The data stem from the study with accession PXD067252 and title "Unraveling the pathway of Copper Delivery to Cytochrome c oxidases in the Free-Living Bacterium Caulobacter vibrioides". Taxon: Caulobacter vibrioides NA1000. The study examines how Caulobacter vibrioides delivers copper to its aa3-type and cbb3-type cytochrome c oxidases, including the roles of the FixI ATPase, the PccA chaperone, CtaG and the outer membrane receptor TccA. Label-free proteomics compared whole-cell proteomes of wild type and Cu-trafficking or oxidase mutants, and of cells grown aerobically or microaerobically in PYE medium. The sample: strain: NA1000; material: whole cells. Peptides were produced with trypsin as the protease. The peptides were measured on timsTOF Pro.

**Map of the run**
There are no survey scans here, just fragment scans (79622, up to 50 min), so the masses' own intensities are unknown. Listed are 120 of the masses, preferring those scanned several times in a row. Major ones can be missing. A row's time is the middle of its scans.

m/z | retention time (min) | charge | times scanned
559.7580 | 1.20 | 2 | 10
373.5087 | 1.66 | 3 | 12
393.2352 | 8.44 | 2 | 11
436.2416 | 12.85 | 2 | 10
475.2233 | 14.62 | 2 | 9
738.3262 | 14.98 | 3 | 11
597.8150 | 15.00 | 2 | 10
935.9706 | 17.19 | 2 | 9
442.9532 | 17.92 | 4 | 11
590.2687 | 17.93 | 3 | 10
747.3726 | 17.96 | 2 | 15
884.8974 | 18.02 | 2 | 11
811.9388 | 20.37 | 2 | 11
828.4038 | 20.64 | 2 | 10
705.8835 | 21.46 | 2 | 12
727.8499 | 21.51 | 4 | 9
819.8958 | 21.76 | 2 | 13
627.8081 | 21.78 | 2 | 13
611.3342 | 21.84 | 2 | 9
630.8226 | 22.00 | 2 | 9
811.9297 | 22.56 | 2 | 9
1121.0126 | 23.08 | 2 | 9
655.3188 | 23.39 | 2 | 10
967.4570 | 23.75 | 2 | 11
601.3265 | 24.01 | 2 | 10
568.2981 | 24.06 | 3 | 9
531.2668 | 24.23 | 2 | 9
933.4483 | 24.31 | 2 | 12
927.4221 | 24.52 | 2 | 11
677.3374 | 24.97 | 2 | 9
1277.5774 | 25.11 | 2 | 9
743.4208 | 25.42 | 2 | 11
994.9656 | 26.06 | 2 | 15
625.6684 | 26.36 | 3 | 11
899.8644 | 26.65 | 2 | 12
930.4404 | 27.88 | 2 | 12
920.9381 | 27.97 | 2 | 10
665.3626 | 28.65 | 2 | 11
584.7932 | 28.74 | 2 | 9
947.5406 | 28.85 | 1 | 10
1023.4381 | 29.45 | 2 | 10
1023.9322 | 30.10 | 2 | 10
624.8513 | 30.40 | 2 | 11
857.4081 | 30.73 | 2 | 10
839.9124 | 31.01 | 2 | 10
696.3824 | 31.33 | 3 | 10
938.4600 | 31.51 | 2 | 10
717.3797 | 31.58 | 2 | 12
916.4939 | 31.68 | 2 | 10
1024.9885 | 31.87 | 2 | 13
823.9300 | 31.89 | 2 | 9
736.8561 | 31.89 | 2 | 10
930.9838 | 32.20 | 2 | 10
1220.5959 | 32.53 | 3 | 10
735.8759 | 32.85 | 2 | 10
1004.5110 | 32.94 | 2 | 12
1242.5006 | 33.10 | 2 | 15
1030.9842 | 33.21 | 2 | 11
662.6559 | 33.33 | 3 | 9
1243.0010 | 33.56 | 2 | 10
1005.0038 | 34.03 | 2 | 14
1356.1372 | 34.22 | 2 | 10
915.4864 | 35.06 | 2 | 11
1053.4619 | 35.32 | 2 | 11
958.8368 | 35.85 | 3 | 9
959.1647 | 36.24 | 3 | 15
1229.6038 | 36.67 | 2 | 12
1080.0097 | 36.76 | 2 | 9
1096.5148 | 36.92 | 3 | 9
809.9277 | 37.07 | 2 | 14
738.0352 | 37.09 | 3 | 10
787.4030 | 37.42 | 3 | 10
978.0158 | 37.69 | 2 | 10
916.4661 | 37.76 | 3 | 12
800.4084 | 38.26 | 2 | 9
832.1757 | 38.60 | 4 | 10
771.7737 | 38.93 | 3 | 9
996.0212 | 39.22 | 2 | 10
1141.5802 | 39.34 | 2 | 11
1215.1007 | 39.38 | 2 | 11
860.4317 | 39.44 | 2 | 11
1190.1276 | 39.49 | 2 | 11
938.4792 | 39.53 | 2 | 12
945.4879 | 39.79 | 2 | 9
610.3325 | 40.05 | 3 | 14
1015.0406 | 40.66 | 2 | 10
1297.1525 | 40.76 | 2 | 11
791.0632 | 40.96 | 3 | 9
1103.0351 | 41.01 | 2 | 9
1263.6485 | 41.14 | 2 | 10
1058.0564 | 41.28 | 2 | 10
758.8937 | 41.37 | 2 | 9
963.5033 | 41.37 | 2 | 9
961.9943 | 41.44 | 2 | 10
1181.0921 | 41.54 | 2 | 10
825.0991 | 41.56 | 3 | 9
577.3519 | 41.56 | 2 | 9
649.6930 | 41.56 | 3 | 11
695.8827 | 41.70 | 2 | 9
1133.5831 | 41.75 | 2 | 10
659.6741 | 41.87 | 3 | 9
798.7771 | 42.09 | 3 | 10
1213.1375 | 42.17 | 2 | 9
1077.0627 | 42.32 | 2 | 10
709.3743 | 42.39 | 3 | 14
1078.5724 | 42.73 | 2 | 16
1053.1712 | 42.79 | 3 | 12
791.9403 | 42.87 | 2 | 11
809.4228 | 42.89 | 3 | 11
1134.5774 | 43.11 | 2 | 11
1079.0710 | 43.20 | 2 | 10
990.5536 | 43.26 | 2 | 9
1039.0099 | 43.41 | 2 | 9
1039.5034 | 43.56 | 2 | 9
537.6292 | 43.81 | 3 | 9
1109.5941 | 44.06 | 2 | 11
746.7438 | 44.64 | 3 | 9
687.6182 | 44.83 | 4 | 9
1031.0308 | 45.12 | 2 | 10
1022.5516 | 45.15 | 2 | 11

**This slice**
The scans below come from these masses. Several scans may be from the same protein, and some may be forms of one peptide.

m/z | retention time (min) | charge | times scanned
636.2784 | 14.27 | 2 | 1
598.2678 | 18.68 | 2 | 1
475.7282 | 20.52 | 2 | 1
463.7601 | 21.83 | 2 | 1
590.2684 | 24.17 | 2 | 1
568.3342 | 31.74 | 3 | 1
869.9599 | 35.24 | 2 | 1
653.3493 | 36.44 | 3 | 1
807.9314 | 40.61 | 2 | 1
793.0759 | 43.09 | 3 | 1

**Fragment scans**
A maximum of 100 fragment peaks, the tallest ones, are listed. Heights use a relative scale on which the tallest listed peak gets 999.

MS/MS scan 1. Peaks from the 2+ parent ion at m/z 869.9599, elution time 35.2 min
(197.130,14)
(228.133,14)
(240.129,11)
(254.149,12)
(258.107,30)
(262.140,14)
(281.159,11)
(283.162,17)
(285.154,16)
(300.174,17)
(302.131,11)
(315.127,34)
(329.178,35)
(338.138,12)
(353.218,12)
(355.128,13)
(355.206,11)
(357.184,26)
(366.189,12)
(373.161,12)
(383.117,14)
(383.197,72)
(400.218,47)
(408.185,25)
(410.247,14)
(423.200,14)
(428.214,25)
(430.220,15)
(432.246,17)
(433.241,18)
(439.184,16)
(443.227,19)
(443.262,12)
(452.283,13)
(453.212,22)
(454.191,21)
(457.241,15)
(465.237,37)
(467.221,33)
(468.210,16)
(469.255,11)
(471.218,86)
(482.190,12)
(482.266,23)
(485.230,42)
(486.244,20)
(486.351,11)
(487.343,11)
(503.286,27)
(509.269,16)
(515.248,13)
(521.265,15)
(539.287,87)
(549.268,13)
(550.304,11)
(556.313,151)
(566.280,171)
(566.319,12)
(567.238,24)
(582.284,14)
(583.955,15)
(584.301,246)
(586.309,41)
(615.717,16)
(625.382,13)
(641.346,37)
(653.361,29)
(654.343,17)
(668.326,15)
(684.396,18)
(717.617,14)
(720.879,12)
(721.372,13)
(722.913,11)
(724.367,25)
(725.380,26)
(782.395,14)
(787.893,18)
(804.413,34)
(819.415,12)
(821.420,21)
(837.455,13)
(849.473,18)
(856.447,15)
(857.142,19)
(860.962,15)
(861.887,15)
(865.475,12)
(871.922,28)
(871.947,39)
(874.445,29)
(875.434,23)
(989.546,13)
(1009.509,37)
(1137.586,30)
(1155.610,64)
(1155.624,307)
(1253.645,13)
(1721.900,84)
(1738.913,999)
Sequence: LNAEGVPALAYHAGLDK
Confidence in the match: 0.99
Alternatives: nothing close
From: DNA helicase RecQ (CCNA_03578, A0A0H3CDG4)
Peak labels:
y2: 262.14
y4: 432.25
y5: 503.29
y8: 874.45
y11: 1155.61
y14²⁺: 720.88
b2: 228.13
b4: 428.21
b5: 485.23
b6: 584.30
b9: 865.48
b13²⁺: 654.34
y8-H2O: 856.45
y10-NH3²⁺: 521.27
y11-H2O: 1137.59
y16-H2O²⁺: 804.41
b3-H2O: 281.16
b5-H2O: 467.22
b5-NH3: 468.21
b16-H2O²⁺: 787.89
a4: 400.22
a5: 457.24
a6: 556.31
parent-H2O²⁺: 860.96
parent: 1738.91

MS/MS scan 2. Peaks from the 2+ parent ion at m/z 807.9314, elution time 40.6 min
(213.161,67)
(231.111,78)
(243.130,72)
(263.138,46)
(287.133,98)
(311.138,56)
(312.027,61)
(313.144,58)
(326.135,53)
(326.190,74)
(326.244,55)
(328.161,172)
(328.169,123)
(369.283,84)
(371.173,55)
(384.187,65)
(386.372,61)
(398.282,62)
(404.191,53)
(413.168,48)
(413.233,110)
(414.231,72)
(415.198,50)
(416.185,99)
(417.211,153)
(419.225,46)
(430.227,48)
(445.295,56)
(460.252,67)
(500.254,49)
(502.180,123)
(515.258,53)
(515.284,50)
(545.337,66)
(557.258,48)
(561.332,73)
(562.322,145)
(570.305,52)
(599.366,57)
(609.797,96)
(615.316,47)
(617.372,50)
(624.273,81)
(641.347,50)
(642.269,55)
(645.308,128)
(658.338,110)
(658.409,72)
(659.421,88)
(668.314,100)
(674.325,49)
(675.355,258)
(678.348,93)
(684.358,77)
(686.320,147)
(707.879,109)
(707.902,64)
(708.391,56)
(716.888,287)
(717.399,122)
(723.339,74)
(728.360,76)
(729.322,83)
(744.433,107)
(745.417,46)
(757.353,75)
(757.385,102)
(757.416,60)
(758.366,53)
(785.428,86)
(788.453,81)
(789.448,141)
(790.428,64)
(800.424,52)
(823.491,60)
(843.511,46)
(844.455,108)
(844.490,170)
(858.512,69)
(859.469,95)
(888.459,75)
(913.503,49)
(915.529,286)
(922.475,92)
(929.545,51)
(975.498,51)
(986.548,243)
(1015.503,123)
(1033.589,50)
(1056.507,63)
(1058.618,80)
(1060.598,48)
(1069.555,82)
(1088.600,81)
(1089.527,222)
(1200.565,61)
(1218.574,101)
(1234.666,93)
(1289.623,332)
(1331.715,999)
Sequence: VLIAEDDALNAAMLR
Confidence in the match: 0.99
Alternatives: nothing close
From: histidine kinase (CCNA_02409, A0A0H3C903)
Peak labels:
y6: 675.36
y7: 788.45
y8: 859.47
y10: 1089.53
y11: 1218.57
y11²⁺: 609.80
y12: 1289.62
y12²⁺: 645.31
b2: 213.16
b3: 326.24
b6: 641.35
y6-NH3: 658.34
y11-H2O: 1200.57
b9-H2O: 922.48

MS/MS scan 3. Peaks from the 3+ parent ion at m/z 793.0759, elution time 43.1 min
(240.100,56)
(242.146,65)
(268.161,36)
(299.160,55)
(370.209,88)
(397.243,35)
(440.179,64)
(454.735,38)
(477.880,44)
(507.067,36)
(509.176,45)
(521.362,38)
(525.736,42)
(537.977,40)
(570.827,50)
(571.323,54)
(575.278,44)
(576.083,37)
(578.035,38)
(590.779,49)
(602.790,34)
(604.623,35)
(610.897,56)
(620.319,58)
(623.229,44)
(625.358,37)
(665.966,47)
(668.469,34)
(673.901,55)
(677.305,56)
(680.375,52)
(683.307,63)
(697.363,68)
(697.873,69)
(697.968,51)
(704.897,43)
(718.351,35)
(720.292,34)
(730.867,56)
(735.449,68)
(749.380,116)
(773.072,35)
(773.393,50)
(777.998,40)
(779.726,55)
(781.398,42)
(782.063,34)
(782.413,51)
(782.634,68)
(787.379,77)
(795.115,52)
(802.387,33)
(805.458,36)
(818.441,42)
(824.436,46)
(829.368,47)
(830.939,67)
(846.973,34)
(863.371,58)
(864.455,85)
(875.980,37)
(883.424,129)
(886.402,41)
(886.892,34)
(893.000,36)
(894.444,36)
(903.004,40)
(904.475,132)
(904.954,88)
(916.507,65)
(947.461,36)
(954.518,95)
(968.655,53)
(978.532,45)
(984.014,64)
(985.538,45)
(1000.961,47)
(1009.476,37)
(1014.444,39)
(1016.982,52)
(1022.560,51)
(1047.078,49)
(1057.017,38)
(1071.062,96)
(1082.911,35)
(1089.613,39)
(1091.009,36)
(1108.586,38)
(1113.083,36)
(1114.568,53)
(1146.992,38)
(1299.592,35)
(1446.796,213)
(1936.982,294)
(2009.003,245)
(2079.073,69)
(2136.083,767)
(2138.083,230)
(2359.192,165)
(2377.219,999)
Sequence: LQGAAEFVDSFARPELALSAER
Confidence in the match: 0.99
Alternatives: nothing close
From: DNA helicase RecQ (CCNA_03578, A0A0H3CDG4)
Peak labels:
y9: 985.54
y10²⁺: 571.32
y12²⁺: 680.38
y14²⁺: 781.40
y15²⁺: 830.94
y16²⁺: 904.48
y17: 1936.98
y19: 2079.07
y20: 2136.08
b4: 370.21
parent: 2377.22

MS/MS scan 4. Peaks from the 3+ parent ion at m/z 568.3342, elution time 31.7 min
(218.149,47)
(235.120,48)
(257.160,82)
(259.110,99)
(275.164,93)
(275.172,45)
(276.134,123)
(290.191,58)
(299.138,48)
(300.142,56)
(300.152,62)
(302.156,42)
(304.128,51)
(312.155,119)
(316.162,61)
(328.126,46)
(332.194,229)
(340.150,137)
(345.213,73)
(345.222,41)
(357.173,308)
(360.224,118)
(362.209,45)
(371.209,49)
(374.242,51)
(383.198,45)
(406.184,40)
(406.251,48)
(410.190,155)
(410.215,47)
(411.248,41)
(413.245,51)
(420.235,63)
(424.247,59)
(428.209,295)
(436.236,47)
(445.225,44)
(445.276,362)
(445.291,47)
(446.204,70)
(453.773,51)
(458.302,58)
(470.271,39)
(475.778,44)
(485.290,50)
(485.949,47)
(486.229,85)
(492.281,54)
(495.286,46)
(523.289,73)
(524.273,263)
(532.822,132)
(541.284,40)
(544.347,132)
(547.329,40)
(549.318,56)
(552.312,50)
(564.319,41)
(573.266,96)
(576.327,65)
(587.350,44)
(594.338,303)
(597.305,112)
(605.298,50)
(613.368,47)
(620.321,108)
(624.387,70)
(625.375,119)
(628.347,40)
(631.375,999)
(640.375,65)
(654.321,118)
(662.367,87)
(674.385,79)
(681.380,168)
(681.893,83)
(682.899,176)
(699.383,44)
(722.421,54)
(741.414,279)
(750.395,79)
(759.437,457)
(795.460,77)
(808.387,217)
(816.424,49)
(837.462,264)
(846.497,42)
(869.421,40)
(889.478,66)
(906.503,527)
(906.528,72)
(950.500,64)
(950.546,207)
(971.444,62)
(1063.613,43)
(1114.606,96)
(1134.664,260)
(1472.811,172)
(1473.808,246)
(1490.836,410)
Sequence: LVQDLALLDKPHAAAK
Confidence in the match: 0.99
Alternatives: nothing close
From: histidine kinase (CCNA_02409, A0A0H3C903)
Peak labels:
y2: 218.15
y4: 360.22
y6: 594.34
y7: 722.42
y8: 837.46
y9: 950.55
y9²⁺: 475.78
y10: 1063.61
y11: 1134.66
y12²⁺: 624.39
y13²⁺: 681.89
y14: 1490.84
y15²⁺: 795.46
b6: 640.38
y14-H2O: 1472.81
y14-NH3: 1473.81
b5-NH3: 552.31
b13-NH3²⁺: 699.38
Probable co-eluting peptide: EVFQSVIGQK/2 at m/z 567.81, with y2 275.17, y3 332.19, y4 445.28, y5 544.35, y6 631.38, y7 759.44, y8 906.50

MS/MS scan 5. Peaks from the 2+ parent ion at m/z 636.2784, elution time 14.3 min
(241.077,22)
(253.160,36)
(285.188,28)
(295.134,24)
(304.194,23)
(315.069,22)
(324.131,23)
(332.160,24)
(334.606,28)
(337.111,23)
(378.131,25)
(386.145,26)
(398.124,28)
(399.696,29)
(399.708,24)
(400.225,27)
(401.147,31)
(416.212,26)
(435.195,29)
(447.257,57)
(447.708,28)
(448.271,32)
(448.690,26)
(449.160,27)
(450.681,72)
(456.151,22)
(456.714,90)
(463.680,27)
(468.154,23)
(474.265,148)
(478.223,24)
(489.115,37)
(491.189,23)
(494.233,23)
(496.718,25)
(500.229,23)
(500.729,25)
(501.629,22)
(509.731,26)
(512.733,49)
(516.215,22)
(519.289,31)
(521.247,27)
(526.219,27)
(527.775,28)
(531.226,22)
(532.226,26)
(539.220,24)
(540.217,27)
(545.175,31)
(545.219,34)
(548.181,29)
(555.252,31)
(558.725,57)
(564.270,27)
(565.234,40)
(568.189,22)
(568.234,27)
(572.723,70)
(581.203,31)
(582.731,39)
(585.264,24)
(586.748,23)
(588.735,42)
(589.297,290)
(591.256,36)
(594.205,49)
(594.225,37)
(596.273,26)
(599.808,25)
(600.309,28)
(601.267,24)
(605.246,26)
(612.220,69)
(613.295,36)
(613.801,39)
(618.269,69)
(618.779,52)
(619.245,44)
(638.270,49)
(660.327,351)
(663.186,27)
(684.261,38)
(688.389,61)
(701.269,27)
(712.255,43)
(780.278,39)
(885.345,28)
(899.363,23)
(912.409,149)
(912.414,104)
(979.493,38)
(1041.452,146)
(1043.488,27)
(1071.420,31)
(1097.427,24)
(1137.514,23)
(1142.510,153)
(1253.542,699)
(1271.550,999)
Sequence: no confident match

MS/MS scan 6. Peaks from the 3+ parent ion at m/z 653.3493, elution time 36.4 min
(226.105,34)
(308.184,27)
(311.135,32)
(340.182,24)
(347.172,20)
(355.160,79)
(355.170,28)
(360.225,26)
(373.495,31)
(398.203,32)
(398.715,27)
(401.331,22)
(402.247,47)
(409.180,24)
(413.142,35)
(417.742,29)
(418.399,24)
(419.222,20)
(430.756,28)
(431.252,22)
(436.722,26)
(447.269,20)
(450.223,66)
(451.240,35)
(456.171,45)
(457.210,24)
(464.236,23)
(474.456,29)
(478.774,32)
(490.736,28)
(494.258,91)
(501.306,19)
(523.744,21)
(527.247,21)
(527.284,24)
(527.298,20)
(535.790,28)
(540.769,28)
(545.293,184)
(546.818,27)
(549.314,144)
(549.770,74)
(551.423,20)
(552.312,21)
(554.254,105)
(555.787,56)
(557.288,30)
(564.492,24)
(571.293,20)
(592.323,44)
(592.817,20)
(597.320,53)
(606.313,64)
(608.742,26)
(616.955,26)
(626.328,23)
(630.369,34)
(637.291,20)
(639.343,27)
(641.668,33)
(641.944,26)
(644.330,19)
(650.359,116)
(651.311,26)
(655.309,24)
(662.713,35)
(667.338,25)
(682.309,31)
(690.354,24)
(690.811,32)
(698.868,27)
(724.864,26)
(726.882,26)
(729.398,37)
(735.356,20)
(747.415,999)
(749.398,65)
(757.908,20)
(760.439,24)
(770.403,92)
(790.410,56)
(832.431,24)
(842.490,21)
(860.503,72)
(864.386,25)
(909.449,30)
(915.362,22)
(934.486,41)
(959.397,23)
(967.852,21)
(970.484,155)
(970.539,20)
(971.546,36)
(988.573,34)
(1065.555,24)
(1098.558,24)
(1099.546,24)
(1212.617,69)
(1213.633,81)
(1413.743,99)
Sequence: TKDVTPQEAQLPTFGIGR
Confidence in the match: 0.99
Alternatives: nothing close
From: DNA helicase RecQ (CCNA_03578, A0A0H3CDG4)
Peak labels:
y4: 402.25
y5: 549.31
y6: 650.36
y7: 747.42
y8: 860.50
y8²⁺: 430.76
y9: 988.57
y13: 1413.74
y14²⁺: 757.91
b5: 545.29
b7: 770.40
b8²⁺: 450.22
b9: 970.48
b10: 1098.56
b10²⁺: 549.77
b11²⁺: 606.31
y7-H2O: 729.40
y8-H2O: 842.49
y9-H2O: 970.54
y9-NH3: 971.55
y13-NH3²⁺: 698.87
y14-NH3²⁺: 749.40
b5-H2O: 527.28
b10-H2O²⁺: 540.77
b11-H2O²⁺: 597.32
int(PQE): 355.16
int(PQEAQ): 554.25
int(PQEAQL): 667.34

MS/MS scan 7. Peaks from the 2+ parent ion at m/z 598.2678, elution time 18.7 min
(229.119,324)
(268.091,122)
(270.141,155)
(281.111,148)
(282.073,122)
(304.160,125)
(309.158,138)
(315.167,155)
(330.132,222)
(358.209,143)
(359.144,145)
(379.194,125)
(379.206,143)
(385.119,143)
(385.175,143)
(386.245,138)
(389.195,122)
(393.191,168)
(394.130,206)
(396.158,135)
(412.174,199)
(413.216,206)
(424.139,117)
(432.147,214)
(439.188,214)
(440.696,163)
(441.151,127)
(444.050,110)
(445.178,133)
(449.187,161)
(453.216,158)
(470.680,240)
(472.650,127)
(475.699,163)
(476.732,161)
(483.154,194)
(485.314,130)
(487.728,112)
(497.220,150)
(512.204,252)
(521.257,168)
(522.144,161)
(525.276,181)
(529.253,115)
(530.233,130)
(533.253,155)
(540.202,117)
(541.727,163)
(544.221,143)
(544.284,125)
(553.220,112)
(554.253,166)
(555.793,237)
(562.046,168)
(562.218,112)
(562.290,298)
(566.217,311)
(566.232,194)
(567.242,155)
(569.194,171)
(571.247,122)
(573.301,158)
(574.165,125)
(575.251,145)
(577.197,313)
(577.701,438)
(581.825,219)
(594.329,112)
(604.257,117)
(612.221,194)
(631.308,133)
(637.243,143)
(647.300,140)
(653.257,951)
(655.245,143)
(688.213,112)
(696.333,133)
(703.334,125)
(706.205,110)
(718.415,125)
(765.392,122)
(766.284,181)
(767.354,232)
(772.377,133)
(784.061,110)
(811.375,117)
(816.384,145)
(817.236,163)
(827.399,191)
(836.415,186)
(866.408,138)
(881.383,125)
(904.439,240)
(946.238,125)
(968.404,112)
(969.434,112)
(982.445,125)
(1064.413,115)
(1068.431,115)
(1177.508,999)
Sequence: LDSNISM(+15.99)DER
Confidence in the match: 0.90
Alternatives: nothing close
From: DNA helicase RecQ (CCNA_03578, A0A0H3CDG4)
Peak labels:
y2: 304.16
y5: 653.26
y7²⁺: 440.70
y9²⁺: 541.73
b2: 229.12
y7-CH4SO: 816.38
y8-NH3²⁺: 475.70

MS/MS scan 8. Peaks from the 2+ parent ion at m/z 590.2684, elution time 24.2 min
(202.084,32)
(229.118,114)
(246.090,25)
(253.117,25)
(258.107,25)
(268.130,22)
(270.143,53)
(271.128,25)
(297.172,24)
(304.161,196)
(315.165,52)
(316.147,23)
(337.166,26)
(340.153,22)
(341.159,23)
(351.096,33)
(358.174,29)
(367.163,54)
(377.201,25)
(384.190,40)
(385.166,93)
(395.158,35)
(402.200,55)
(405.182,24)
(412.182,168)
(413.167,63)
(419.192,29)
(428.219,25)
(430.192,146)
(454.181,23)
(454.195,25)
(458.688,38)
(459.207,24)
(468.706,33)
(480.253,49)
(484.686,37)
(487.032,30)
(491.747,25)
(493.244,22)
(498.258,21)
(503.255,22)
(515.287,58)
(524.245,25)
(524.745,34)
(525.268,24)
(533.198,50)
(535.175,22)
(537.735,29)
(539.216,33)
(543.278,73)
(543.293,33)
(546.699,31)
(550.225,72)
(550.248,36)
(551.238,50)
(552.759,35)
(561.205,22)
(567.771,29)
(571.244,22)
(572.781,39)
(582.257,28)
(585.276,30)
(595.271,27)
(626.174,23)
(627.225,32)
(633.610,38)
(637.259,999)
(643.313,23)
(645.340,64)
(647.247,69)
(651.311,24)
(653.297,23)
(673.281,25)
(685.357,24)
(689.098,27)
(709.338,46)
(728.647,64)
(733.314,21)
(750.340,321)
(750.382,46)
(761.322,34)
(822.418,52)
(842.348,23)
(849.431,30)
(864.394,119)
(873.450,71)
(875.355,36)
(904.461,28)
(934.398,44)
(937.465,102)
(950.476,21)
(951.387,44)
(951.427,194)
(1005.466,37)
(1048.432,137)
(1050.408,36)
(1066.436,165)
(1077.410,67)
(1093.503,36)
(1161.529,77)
Relative to scan 7, the neutral mass is about 16.00 Da lighter. The peaks in common include scan 7's b2 and y2. Moved by the same mass: that scan's y5 to 637.26.
Sequence: LDSNISMDER
Confidence in the match: 0.99
Alternatives: nothing close
From: DNA helicase RecQ (CCNA_03578, A0A0H3CDG4)
Peak labels:
y2: 304.16
y3: 419.19
y4: 550.23
y5: 637.26
y6: 750.34
y7: 864.39
y8: 951.43
y9: 1066.44
b2: 229.12
b3: 316.15
b4: 430.19
b5: 543.28
y4-NH3: 533.20
y6-NH3: 733.31
y6-NH3²⁺: 367.16
y8-NH3: 934.40
y9-H2O: 1048.43
b4-H2O: 412.18
b4-NH3: 413.17
b5-H2O: 525.27
a4: 402.20
int(SN): 202.08
int(SNI): 315.17

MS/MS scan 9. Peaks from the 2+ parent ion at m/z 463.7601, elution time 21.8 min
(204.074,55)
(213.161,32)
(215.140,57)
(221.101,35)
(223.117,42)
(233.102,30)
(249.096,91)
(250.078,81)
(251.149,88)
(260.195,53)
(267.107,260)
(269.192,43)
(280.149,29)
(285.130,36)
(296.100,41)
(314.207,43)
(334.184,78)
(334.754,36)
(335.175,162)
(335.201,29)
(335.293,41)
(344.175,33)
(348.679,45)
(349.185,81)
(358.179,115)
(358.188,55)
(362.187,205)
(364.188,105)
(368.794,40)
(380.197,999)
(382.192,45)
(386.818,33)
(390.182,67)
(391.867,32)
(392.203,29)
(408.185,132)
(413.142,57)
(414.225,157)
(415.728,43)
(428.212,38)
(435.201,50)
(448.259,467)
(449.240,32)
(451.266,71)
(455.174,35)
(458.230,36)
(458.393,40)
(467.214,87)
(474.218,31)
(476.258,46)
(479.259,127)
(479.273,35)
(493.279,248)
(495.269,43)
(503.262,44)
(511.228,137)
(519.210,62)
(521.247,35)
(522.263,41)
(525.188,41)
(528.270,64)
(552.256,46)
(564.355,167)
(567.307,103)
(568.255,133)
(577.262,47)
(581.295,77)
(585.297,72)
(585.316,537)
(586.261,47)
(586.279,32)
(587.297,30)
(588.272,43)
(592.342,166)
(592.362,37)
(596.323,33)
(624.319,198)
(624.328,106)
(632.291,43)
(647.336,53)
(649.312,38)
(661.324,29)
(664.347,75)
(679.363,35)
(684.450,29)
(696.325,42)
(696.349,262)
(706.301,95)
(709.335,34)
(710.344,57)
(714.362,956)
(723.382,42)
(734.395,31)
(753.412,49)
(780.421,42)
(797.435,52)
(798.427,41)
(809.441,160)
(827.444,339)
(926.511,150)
Sequence: VIEHLMGK
Confidence in the match: 0.99
Alternatives: nothing close
From: DNA helicase RecQ (CCNA_03578, A0A0H3CDG4)
Peak labels:
y3: 335.18
y4: 448.26
y5: 585.32
y6: 714.36
y7: 827.44
y7²⁺: 414.23
b2: 213.16
b4: 479.26
b5: 592.34
b6: 723.38
b7: 780.42
y6-H2O: 696.35
y6-H2O²⁺: 348.68
y7-H2O: 809.44
a3: 314.21
a4: 451.27
parent: 926.51
int(HLM): 382.19
int(IEHL): 493.28

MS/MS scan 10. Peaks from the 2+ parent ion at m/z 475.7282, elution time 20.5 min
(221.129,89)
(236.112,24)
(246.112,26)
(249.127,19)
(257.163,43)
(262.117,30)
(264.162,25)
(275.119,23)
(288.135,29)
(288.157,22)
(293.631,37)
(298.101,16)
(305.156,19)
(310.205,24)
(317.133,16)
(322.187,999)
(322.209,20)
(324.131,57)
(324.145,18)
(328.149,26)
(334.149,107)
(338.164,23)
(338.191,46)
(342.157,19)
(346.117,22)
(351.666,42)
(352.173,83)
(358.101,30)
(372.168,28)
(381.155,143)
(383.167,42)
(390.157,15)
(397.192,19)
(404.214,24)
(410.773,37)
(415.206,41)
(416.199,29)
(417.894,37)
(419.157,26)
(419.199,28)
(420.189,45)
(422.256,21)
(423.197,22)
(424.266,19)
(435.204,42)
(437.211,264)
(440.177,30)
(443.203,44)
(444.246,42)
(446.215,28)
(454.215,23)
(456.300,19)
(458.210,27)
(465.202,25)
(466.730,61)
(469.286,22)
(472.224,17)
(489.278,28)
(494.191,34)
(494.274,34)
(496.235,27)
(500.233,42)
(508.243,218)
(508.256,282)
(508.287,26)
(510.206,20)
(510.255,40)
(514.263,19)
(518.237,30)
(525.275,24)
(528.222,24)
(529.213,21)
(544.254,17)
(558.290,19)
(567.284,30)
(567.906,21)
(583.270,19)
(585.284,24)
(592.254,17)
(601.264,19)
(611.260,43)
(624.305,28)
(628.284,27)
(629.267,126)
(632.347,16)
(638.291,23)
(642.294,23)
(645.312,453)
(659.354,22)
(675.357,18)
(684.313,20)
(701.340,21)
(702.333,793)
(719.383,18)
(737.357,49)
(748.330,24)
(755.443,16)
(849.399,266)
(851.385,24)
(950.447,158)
Sequence: TFGHADFR
Confidence in the match: 0.99
Alternatives: nothing close
From: DNA helicase RecQ (CCNA_03578, A0A0H3CDG4)
Peak labels:
y2: 322.19
y3: 437.21
y4: 508.26
y5: 645.31
y6: 702.33
y6²⁺: 351.67
y7: 849.40
b2: 249.13
b4: 443.20
b6: 629.27
y2-NH3: 305.16
y3-H2O: 419.20
y3-NH3: 420.19
y4-NH3²⁺: 246.11
y5-NH3: 628.28
y6-H2O: 684.31
y7-H2O²⁺: 416.20
b3-H2O: 288.14
b5-H2O: 496.24
b6-H2O: 611.26
a2: 221.13
a4: 415.21
parent: 950.45
int(HAD): 324.13
int(FGH): 342.16
int(GHAD): 381.16

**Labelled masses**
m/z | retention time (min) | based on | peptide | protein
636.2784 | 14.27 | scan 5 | unknown | -
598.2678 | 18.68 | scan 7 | LDSNISM(+15.99)DER | DNA helicase RecQ (A0A0H3CDG4)
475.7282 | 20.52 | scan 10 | TFGHADFR | DNA helicase RecQ (A0A0H3CDG4)
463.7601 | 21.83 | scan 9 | VIEHLMGK | DNA helicase RecQ (A0A0H3CDG4)
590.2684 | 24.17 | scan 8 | LDSNISMDER | DNA helicase RecQ (A0A0H3CDG4)
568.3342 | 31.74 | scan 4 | LVQDLALLDKPHAAAK | histidine kinase (A0A0H3C903)
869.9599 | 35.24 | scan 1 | LNAEGVPALAYHAGLDK | DNA helicase RecQ (A0A0H3CDG4)
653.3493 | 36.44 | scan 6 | TKDVTPQEAQLPTFGIGR | DNA helicase RecQ (A0A0H3CDG4)
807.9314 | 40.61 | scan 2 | VLIAEDDALNAAMLR | histidine kinase (A0A0H3C903)
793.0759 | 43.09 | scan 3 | LQGAAEFVDSFARPELALSAER | DNA helicase RecQ (A0A0H3CDG4)

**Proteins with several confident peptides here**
- Scans 1, 3, 6, 7, 8, 9 and 10: 6 peptides of DNA helicase RecQ (CCNA_03578, A0A0H3CDG4). These scans cover residues 20-27, 95-104, 198-219, 257-273 and 437-462 of its 615 residues.
- Scans 2 and 4: 2 peptides of histidine kinase (CCNA_02409, A0A0H3C903). These scans cover residues 297-312 and 470-484 of its 597 residues.